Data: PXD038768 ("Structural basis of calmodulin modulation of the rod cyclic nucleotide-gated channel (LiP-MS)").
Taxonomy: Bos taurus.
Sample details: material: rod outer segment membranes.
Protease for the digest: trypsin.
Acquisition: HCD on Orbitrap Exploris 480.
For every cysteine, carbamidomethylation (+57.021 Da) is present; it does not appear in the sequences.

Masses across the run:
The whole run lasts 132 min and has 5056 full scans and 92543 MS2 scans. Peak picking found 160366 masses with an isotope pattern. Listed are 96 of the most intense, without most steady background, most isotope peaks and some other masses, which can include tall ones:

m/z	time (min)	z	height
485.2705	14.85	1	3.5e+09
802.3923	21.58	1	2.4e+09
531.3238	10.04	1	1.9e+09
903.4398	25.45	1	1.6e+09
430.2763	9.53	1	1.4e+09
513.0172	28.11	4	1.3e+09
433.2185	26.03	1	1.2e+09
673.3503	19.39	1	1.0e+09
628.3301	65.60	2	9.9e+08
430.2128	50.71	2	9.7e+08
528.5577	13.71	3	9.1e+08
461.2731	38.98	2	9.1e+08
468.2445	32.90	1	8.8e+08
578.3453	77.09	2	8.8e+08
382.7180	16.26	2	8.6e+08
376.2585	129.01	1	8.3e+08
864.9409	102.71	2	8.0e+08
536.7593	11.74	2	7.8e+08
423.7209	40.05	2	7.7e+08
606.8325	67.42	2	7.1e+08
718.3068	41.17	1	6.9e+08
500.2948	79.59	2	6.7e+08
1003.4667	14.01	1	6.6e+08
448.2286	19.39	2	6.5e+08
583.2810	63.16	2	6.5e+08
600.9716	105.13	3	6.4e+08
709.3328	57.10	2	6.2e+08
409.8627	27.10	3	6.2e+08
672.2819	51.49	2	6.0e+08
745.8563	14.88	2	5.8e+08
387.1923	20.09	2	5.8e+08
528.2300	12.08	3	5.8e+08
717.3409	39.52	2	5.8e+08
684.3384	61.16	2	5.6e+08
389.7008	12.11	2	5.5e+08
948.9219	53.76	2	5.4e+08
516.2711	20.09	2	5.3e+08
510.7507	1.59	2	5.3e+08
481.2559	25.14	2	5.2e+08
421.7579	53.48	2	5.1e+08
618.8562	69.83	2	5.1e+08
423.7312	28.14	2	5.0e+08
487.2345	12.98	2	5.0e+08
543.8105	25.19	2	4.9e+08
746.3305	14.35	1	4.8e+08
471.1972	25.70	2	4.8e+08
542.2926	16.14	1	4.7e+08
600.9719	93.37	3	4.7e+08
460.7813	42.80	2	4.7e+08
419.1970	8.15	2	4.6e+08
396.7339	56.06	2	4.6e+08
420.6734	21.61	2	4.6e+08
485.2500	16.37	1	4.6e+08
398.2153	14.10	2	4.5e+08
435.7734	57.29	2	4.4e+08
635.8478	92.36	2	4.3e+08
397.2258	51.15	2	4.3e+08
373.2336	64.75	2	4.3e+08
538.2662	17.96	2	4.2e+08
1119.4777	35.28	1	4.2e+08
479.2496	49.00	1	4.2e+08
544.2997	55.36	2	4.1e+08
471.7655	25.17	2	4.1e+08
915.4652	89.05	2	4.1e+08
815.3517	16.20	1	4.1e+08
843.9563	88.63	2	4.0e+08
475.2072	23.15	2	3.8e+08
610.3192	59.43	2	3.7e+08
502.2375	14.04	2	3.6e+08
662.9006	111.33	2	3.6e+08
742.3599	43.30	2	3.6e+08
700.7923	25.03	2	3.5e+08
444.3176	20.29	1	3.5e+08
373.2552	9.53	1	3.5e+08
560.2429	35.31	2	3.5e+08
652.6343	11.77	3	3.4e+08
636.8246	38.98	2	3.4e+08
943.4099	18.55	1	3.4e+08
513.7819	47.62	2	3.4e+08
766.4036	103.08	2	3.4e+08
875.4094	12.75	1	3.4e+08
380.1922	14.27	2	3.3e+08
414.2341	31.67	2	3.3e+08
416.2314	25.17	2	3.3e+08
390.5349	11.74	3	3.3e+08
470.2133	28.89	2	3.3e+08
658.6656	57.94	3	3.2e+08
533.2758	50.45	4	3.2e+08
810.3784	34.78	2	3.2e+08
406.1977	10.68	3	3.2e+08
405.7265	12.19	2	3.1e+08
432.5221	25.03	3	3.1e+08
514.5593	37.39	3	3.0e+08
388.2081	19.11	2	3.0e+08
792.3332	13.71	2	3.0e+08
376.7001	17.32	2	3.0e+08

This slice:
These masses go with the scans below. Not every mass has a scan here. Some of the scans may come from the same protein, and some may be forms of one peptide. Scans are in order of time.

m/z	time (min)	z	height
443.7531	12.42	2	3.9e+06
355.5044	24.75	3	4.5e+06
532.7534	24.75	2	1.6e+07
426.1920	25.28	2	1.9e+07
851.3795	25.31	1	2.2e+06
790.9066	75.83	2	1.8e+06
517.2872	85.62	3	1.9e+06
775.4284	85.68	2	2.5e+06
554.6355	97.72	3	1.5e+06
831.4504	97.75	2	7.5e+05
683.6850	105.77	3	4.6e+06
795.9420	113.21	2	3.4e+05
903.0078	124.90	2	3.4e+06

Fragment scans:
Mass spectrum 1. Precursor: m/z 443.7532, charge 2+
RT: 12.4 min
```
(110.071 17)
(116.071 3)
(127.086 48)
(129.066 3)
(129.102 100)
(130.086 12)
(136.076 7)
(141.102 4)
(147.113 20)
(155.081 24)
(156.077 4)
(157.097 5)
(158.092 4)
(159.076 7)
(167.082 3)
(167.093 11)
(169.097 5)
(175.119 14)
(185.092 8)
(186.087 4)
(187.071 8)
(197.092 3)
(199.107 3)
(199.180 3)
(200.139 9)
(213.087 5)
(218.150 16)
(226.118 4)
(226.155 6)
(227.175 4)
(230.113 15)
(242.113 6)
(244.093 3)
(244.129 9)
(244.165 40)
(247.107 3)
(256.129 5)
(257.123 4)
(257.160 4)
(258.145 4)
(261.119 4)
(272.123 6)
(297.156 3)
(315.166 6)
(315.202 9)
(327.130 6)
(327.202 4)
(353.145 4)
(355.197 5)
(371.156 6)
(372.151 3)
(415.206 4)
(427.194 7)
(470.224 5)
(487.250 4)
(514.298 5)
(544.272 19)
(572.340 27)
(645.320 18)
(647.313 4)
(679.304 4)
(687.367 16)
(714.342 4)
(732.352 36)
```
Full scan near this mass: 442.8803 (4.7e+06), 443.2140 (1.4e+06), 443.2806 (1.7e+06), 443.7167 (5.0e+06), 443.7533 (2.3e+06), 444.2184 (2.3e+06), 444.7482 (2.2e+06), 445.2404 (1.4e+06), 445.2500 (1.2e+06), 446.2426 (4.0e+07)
Best hit: AKDPSAVAK
Assignment confidence: fairly high
From: Glucose-6-phosphate isomerase (GPI, Q3ZBD7)
Annotated peaks: y_1 147.113; y_2 218.150; y_6 572.340; y_7 687.367; b_2 200.139; b_3 315.166; y_1-H2O 129.102; y_1-NH3 130.086; b_3-H2O 297.156

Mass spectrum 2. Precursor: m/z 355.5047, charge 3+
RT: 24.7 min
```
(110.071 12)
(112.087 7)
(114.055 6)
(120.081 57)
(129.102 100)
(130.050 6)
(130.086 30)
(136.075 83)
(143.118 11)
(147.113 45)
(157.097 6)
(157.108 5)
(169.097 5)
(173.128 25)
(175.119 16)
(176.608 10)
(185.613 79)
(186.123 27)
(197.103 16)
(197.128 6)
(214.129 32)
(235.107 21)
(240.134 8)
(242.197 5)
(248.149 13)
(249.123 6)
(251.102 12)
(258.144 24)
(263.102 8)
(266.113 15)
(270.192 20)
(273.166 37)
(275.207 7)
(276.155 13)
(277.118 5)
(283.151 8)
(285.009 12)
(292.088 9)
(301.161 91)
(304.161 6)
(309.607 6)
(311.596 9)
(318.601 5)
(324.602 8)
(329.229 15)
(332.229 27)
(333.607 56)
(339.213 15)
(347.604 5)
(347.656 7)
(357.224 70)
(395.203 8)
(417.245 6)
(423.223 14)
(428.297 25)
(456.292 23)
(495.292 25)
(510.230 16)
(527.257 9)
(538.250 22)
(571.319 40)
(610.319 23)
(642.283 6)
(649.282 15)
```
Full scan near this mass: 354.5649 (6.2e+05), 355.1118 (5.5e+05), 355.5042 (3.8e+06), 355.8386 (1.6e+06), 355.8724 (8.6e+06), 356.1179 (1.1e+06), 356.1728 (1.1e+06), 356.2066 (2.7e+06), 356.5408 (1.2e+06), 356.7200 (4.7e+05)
Best hit: GRSPEDFEK
Assignment confidence: high
From: Glucose-6-phosphate isomerase (GPI, Q3ZBD7)
Annotated peaks: y_1 147.113; y_2 276.155; y_3 423.223; y_4 538.250; b_2 214.129; b_3 301.161; b_5 527.257; b_6 642.283; y_1-H2O 129.102; y_1-NH3 130.086; y_2-H2O 258.144; y_5-H2O 649.282; b_2-NH3 197.103; b_3-H2O 283.151; b_5-NH3 510.230; a_3 273.166; Imm-R-NH3 112.087; Imm-F 120.081

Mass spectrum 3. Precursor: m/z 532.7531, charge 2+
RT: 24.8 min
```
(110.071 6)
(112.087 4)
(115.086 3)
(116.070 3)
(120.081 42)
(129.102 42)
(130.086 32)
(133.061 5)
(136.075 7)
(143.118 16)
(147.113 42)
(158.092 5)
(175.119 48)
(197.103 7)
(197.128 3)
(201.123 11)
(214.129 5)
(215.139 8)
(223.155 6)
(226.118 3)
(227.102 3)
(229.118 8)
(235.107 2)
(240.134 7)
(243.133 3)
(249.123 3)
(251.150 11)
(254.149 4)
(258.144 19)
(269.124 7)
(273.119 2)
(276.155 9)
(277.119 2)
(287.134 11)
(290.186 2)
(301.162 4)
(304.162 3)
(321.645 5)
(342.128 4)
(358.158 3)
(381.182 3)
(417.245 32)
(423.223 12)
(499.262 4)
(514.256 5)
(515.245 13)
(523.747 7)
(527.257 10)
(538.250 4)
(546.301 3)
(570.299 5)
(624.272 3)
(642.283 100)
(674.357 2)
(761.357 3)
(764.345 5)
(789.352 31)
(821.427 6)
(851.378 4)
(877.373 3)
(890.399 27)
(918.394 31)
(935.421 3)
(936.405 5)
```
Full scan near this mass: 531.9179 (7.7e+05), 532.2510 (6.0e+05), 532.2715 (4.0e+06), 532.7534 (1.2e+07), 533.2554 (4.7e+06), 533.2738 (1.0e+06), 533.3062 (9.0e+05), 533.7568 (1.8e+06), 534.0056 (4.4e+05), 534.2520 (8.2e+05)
The same neutral mass as scan 2, in a different charge state and at about the same time. Shared peaks include scan 2's b_2, b_3, b_5, b_6, y_1, y_2, y_3 and y_4.
Best hit: GRSPEDFEK
Assignment confidence: high
From: Glucose-6-phosphate isomerase (GPI, Q3ZBD7)
Annotated peaks: y_1 147.113; y_2 276.155; y_3 423.223; y_4 538.250; y_6 764.345; y_7 851.378; b_2 214.129; b_3 301.162; b_5 527.257; b_6 642.283; b_6 2+ 321.645; b_7 789.352; b_8 918.394; y_1-H2O 129.102; y_1-NH3 130.086; y_2-H2O 258.144; b_2-NH3 197.103; b_6-H2O 624.272; a_5 499.262; a_7 761.357; a_8 890.399; precursor-H2O 2+ 523.747; internal PE 227.102; internal FE-CO 249.123; internal FE 277.119; internal PED 342.128; Imm-R-NH3 112.087; Imm-F 120.081

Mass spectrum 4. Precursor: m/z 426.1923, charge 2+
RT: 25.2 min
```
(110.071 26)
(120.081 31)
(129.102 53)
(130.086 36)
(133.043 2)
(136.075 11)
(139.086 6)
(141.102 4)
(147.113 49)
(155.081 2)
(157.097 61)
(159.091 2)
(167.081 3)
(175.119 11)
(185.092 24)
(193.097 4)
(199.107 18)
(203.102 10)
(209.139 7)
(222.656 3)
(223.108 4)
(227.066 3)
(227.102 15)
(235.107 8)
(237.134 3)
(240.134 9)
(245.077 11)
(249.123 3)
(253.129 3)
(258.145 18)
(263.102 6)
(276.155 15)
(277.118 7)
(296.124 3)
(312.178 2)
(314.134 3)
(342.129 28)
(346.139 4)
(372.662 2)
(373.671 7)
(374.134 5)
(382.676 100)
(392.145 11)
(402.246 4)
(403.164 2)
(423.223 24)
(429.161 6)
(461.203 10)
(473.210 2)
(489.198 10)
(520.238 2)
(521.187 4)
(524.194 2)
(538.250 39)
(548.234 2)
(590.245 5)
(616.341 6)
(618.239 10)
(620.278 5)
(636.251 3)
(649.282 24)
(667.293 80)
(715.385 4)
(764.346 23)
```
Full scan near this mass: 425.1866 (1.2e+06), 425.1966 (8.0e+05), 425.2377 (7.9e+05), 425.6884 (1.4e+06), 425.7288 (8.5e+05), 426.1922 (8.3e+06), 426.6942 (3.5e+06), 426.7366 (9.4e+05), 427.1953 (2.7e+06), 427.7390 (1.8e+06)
Against scan 3, the neutral mass is about 213.12 Da lighter. The peaks in common include scan 3's y_1, y_2, y_3, y_4 and y_6. Moved by the same mass: scan 3's b_5 to 314.134 (b_3 here), b_6 to 429.161 (b_4 here).
Best hit: SPEDFEK
Assignment confidence: high
From: Glucose-6-phosphate isomerase (GPI, Q3ZBD7)
Annotated peaks: y_1 147.113; y_2 276.155; y_3 423.223; y_4 538.250; y_5 667.293; y_6 764.346; y_6 2+ 382.676; b_2 185.092; b_3 314.134; b_4 429.161; y_1-H2O 129.102; y_1-NH3 130.086; y_2-H2O 258.145; y_4-H2O 520.238; y_5-H2O 649.282; y_6-H2O 2+ 373.671; b_2-H2O 167.081; b_3-H2O 296.124; a_2 157.097; internal PE-CO 199.107; internal ED-H2O 227.066; internal PE 227.102; internal DF-CO 235.107; internal ED 245.077; internal FE-CO 249.123; internal DF 263.102; internal FE 277.118; internal PED 342.129; internal EDF-H2O 374.134; internal EDF 392.145; internal PEDF 489.198; internal EDFE 521.187; internal PEDFE 618.239; Imm-F 120.081

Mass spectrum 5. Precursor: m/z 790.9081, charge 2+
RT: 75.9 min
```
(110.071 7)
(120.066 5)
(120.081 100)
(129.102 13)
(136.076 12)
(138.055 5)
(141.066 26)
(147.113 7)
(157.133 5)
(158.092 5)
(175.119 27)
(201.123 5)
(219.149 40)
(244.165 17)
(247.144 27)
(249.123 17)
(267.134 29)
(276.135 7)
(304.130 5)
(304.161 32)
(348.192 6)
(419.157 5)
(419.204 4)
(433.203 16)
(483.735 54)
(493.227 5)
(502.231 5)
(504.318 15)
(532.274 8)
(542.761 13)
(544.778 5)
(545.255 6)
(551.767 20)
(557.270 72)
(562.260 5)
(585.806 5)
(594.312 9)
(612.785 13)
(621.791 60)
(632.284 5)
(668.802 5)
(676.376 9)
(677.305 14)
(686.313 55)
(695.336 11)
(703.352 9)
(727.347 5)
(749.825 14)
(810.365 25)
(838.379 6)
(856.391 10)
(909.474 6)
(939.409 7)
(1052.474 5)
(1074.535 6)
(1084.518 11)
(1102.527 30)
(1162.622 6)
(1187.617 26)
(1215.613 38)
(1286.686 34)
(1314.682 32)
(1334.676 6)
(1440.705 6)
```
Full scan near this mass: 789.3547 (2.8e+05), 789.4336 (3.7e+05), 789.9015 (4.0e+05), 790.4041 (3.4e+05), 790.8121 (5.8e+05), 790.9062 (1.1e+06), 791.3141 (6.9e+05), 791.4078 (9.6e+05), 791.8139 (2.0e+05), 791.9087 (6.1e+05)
Best hit: VFEGNRPTNSIVFT
Assignment confidence: high
From: Glucose-6-phosphate isomerase (GPI, Q3ZBD7)
Annotated peaks: y_1 120.066; y_2 267.134; y_12 1334.676; b_2 247.144; b_6 703.352; b_10 1102.527; b_10 2+ 551.767; b_11 1215.613; b_12 1314.682; y_2-H2O 249.123; y_11-H2O 1187.617; y_11-H2O 2+ 594.312; b_10-H2O 1084.518; b_10-H2O 2+ 542.761; a_2 219.149; a_3 348.192; a_10 1074.535; a_12 1286.686; internal SI 201.123; Imm-F 120.081

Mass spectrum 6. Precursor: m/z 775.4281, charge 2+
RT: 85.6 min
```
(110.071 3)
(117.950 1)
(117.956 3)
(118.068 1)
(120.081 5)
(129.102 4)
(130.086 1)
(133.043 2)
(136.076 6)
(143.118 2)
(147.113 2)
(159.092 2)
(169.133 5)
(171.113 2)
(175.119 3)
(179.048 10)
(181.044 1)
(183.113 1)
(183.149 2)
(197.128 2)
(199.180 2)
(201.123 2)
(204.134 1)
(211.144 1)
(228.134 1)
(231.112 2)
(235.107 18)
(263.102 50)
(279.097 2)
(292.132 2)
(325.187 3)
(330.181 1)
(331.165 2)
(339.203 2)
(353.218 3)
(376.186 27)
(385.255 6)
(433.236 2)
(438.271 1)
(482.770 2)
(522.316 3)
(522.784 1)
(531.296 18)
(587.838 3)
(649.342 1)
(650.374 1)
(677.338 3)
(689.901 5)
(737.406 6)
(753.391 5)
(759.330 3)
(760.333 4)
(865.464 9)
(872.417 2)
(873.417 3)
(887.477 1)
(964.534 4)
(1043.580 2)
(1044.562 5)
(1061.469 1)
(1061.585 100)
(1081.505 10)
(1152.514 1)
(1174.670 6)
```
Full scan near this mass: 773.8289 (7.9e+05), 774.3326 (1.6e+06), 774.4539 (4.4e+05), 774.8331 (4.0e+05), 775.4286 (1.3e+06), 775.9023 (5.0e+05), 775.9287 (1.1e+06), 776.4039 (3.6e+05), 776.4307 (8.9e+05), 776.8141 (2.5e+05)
Best hit: DFLIPVQSQHPIR
Assignment confidence: high
From: Glucose-6-phosphate isomerase (GPI, Q3ZBD7)
Annotated peaks: y_1 175.119; y_3 385.255; y_4 522.316; y_5 650.374; y_6 737.406; y_7 865.464; y_7 2+ 433.236; y_8 964.534; y_8 2+ 482.770; y_9 1061.585; y_9 2+ 531.296; y_10 1174.670; y_10 2+ 587.838; b_2 263.102; b_3 376.186; y_9-H2O 1043.580; y_9-NH3 1044.562; y_9-NH3 2+ 522.784; a_2 235.107; internal PV-CO 169.133; internal IP-CO 183.149; internal PV 197.128; internal IP 211.144; internal VQ 228.134; internal PVQ 325.187; internal IPVQ 438.271; internal PVQSQH 677.338; Imm-H 110.071; Imm-F 120.081

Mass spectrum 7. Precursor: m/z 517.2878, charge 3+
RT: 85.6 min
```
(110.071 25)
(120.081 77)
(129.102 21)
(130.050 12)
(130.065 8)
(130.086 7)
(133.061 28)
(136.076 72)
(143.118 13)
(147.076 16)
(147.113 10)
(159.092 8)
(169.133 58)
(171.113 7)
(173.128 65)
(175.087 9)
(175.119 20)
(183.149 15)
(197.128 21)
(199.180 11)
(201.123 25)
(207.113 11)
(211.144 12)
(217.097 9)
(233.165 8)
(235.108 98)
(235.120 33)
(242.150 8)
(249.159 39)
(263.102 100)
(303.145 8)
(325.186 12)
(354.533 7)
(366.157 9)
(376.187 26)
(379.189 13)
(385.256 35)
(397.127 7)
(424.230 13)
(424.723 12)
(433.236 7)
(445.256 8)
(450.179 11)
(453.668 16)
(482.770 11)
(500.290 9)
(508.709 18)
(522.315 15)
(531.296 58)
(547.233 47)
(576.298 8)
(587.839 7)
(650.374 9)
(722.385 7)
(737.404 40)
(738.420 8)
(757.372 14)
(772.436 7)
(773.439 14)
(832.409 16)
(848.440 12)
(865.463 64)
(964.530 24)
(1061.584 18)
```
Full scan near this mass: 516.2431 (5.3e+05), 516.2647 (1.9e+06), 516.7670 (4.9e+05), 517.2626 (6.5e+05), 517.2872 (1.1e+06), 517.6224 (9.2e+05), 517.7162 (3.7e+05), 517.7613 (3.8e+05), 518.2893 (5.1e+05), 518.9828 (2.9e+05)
Same neutral mass as scan 6, in a different charge state and at about the same time. Recurring here: scan 6's y_6, y_7, y_7 2+, y_8, y_8 2+, y_9, y_9 2+ and y_10 2+.
Best hit: DFLIPVQSQHPIR
Assignment confidence: high
From: Glucose-6-phosphate isomerase (GPI, Q3ZBD7)
Annotated peaks: y_1 175.119; y_3 385.256; y_4 522.315; y_5 650.374; y_6 737.404; y_7 865.463; y_7 2+ 433.236; y_8 964.530; y_8 2+ 482.770; y_9 1061.584; y_9 2+ 531.296; y_10 2+ 587.839; b_2 263.102; b_3 376.187; y_7-NH3 848.440; y_7-H2O 2+ 424.230; y_7-NH3 2+ 424.723; a_2 235.108; internal PV-CO 169.133; internal IP-CO 183.149; internal PV 197.128; internal IP 211.144; internal HP 235.120; internal PVQ 325.186; Imm-H 110.071; Imm-F 120.081

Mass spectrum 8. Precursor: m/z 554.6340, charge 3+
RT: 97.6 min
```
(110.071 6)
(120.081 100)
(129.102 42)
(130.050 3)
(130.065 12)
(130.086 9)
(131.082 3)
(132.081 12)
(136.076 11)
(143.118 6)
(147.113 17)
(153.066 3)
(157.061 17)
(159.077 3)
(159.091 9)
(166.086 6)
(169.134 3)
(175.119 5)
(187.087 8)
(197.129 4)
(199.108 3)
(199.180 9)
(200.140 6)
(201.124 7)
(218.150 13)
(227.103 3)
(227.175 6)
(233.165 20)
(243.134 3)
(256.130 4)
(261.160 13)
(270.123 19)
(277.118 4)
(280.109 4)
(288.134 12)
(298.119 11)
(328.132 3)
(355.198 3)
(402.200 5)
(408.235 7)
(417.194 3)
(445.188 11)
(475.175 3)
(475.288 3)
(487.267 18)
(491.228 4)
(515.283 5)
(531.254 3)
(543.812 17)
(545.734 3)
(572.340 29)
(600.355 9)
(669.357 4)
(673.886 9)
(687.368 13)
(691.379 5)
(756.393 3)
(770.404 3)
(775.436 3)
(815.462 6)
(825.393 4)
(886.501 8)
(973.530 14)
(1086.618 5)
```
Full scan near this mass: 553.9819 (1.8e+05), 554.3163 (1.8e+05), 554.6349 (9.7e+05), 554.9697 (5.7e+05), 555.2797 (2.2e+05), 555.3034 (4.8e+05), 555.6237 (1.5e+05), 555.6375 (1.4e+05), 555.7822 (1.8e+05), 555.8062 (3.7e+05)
Compared with scan 1, the neutral mass is about 775.39 Da heavier. Recurring here: that scan's y_1, y_2, y_6 and y_7.
Best hit: EWFLLSAKDPSAVAK
Assignment confidence: high
From: Glucose-6-phosphate isomerase (GPI, Q3ZBD7)
Annotated peaks: y_1 147.113; y_2 218.150; y_5 475.288; y_6 572.340; y_7 687.368; y_8 815.462; y_8 2+ 408.235; y_9 886.501; y_10 973.530; y_10 2+ 487.267; y_11 1086.618; y_11 2+ 543.812; y_12 2+ 600.355; y_13 2+ 673.886; y_1-H2O 129.102; y_1-NH3 130.086; y_2-H2O 200.140; y_2-NH3 201.124; y_7-H2O 669.357; b_2-H2O 298.119; b_3-H2O 445.188; a_2 288.134; internal SA-CO 131.082; internal SA 159.077; internal LL-CO 199.180; internal LL 227.175; internal FL-CO 233.165; internal PSA 256.130; internal FL 261.160; internal PSAV 355.198; internal SAKD 402.200; Imm-F 120.081; Imm-W 159.091

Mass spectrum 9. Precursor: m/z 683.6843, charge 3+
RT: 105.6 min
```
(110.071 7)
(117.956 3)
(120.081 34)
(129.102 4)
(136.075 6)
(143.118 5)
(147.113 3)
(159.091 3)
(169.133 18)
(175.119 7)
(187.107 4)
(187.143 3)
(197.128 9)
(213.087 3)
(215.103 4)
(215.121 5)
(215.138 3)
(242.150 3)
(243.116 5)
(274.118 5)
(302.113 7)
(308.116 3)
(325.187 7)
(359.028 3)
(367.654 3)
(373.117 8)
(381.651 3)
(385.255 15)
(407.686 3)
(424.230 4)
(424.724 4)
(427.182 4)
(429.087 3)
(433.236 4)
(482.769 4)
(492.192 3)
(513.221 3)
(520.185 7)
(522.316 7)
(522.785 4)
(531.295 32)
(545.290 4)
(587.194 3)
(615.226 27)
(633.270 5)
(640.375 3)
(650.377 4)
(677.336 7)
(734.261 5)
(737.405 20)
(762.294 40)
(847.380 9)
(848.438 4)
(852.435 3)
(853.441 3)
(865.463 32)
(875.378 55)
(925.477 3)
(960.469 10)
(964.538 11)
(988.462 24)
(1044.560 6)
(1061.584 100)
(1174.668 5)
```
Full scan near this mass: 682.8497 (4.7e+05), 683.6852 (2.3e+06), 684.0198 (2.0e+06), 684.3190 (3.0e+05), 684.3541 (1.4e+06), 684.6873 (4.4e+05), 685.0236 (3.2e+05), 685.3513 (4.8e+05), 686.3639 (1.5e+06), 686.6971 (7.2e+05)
Against scan 6, the neutral mass is about 499.19 Da heavier. The peaks in common include scan 6's y_6, y_7, y_7 2+, y_8, y_8 2+, y_9, y_9 2+ and y_10. Moved by the same mass: scan 6's b_2 to 762.294 (b_6 here), b_3 to 875.378 (b_7 here).
Best hit: M(ox)IPCD(-h2o)FLIPVQSQHPIR
Assignment confidence: medium
From: Glucose-6-phosphate isomerase (GPI, Q3ZBD7), if the peptide is right
Annotated peaks: y_1 175.119; y_3 385.255; y_4 522.316; y_5 650.377; y_6 737.405; y_7 865.463; y_7 2+ 433.236; y_8 964.538; y_8 2+ 482.769; y_9 1061.584; y_9 2+ 531.295; y_10 1174.668; b_5 615.226; b_6 762.294; b_7 875.378; b_8 988.462; y_7-NH3 848.438; y_7-H2O 2+ 424.230; y_7-NH3 2+ 424.724; y_9-NH3 1044.560; y_9-NH3 2+ 522.785; b_2-CH4SO 197.128; b_2-H2O 243.116; a_7 847.380; a_8 960.469; internal PVQ 325.187; internal PVQSQH 677.336; Imm-H 110.071; Imm-F 120.081

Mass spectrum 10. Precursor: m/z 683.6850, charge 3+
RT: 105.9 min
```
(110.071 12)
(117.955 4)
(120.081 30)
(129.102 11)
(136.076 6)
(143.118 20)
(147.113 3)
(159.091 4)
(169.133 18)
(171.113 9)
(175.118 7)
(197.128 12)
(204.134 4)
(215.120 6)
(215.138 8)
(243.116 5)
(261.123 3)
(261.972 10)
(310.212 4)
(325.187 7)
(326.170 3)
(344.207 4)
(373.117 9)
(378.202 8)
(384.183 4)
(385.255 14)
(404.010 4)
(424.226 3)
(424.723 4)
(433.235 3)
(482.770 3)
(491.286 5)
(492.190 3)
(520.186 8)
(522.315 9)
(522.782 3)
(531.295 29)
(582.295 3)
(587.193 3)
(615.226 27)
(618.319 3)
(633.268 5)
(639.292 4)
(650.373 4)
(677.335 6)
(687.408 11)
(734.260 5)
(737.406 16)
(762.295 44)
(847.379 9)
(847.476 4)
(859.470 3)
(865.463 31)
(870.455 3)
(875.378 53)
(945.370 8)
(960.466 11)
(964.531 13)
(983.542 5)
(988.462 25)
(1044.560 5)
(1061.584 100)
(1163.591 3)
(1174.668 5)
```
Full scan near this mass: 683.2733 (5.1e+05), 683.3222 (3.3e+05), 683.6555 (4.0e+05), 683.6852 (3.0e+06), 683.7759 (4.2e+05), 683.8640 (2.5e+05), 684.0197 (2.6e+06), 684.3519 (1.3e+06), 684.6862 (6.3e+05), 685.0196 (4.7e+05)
Compared with scan 6, this peptide measures about 499.19 Da heavier. The peaks in common include scan 6's y_6, y_7, y_7 2+, y_8, y_8 2+, y_9, y_9 2+ and y_10. Moved by the same mass: that scan's b_2 to 762.295 (b_6 here), b_3 to 875.378 (b_7 here).
Best hit: M(ox)IPCD(-h2o)FLIPVQSQHPIR
Assignment confidence: fairly high
From: Glucose-6-phosphate isomerase (GPI, Q3ZBD7)
Annotated peaks: y_1 175.118; y_3 385.255; y_4 522.315; y_5 650.373; y_6 737.406; y_7 865.463; y_7 2+ 433.235; y_8 964.531; y_8 2+ 482.770; y_9 1061.584; y_9 2+ 531.295; y_10 1174.668; b_5 615.226; b_6 762.295; b_7 875.378; b_8 988.462; y_7-H2O 2+ 424.226; y_7-NH3 2+ 424.723; y_9-NH3 1044.560; y_9-NH3 2+ 522.782; b_2-CH4SO 197.128; b_2-H2O 243.116; a_7 847.379; a_8 960.466; internal IPV 310.212; internal PVQ 325.187; internal PVQSQH 677.335; Imm-H 110.071; Imm-F 120.081

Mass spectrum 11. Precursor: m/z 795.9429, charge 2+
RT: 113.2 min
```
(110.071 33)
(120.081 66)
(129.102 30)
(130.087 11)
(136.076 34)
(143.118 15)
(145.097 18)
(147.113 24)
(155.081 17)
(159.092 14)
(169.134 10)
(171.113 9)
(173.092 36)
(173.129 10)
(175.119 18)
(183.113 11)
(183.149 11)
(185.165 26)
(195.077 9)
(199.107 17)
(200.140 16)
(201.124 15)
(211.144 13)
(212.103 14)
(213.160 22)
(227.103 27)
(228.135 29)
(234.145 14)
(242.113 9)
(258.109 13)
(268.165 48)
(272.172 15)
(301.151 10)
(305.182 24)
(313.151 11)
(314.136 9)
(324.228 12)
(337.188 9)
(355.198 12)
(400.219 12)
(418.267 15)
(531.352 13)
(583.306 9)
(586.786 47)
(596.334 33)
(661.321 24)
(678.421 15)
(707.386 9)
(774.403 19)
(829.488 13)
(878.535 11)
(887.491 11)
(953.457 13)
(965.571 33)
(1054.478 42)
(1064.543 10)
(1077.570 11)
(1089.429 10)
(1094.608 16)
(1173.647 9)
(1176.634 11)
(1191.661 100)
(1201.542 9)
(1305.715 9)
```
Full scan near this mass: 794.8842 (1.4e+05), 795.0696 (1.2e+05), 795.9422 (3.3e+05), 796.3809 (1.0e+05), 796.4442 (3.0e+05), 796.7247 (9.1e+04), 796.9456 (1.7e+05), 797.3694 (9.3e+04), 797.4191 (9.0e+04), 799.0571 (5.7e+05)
Best hit: ATLNPESSLFIIASK
Assignment confidence: high
From: Glucose-6-phosphate isomerase (GPI, Q3ZBD7)
Annotated peaks: y_1 147.113; y_2 234.145; y_3 305.182; y_4 418.267; y_5 531.352; y_6 678.421; y_8 878.535; y_9 965.571; y_10 1094.608; y_11 1191.661; y_11 2+ 596.334; y_12 1305.715; b_2 173.092; b_4 400.219; y_1-H2O 129.102; y_1-NH3 130.087; y_11-H2O 1173.647; b_2-H2O 155.081; b_3-H2O 268.165; a_2 145.097; internal SL-CO 173.129; internal SL-H2O 183.113; internal PE-CO 199.107; internal LN-CO 200.140; internal SL 201.124; internal NP 212.103; internal PE 227.103; internal LN 228.135; internal PES 314.136; internal PESSLF 661.321; Imm-F 120.081

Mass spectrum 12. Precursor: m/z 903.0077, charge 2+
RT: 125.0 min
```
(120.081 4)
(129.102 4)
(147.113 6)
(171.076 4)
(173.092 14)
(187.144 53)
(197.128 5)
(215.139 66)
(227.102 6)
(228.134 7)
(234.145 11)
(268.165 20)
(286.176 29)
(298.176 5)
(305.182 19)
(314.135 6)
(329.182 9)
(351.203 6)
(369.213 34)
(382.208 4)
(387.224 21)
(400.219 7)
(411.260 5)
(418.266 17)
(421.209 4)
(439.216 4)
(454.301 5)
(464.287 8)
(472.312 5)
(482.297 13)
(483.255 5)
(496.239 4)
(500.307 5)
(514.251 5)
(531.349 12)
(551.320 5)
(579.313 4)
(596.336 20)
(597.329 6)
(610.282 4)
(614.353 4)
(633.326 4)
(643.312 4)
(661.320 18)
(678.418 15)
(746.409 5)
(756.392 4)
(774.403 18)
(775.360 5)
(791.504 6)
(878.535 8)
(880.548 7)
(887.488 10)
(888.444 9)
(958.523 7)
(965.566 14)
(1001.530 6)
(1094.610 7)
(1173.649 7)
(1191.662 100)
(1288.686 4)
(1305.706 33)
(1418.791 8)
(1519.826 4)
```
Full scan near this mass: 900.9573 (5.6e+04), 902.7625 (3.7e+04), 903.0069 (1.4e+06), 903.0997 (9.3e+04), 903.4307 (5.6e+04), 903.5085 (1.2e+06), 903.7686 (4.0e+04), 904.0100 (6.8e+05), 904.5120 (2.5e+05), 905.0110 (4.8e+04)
Compared with scan 11, this peptide measures about 214.13 Da heavier. Shared peaks include that scan's y_5, y_6, y_8, y_9, y_10, y_11, y_11 2+ and y_12. Shifted by that mass: scan 11's b_2 to 387.224 (b_4 here), b_4 to 614.353 (b_6 here).
Best hit: TLATLNPESSLFIIASK
Assignment confidence: high
From: Glucose-6-phosphate isomerase (GPI, Q3ZBD7)
Annotated peaks: y_1 147.113; y_2 234.145; y_3 305.182; y_4 418.266; y_5 531.349; y_6 678.418; y_7 791.504; y_8 878.535; y_9 965.566; y_10 1094.610; y_11 1191.662; y_11 2+ 596.336; y_12 1305.706; y_13 1418.791; y_14 1519.826; b_2 215.139; b_3 286.176; b_4 387.224; b_5 500.307; b_6 614.353; y_1-H2O 129.102; y_11-H2O 1173.649; y_12-NH3 1288.686; b_2-H2O 197.128; b_3-H2O 268.165; b_4-H2O 369.213; b_5-H2O 482.297; b_6-NH3 597.329; a_2 187.144; a_5 472.312; internal AT 173.092; internal PE 227.102; internal LN 228.134; internal PES 314.135; internal TLN 329.182; internal ATLN 400.219; internal PESSL 514.251; internal PESSLF 661.320; Imm-F 120.081

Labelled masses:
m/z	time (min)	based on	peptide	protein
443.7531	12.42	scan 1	AKDPSAVAK	GPI
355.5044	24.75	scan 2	GRSPEDFEK	GPI
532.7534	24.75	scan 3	GRSPEDFEK	GPI
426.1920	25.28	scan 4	SPEDFEK	GPI
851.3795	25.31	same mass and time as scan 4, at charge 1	SPEDFEK	GPI
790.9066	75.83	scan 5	VFEGNRPTNSIVFT	GPI
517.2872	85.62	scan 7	DFLIPVQSQHPIR	GPI
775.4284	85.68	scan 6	DFLIPVQSQHPIR	GPI
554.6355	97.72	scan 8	EWFLLSAKDPSAVAK	GPI
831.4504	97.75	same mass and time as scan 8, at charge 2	EWFLLSAKDPSAVAK	GPI
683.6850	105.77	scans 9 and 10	M(ox)IPCD(-h2o)FLIPVQSQHPIR	GPI
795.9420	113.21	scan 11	ATLNPESSLFIIASK	GPI
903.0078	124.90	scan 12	TLATLNPESSLFIIASK	GPI

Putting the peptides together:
- Scans 1, 2, 3, 4, 5, 6, 7, 8, 10, 11 and 12: 9 peptides of Glucose-6-phosphate isomerase (GPI, Q3ZBD7). These scans cover residues 195-211, 227-241, 401-417, 453-461 and 467-480 of its 557 residues. Scan 9 may belong here too.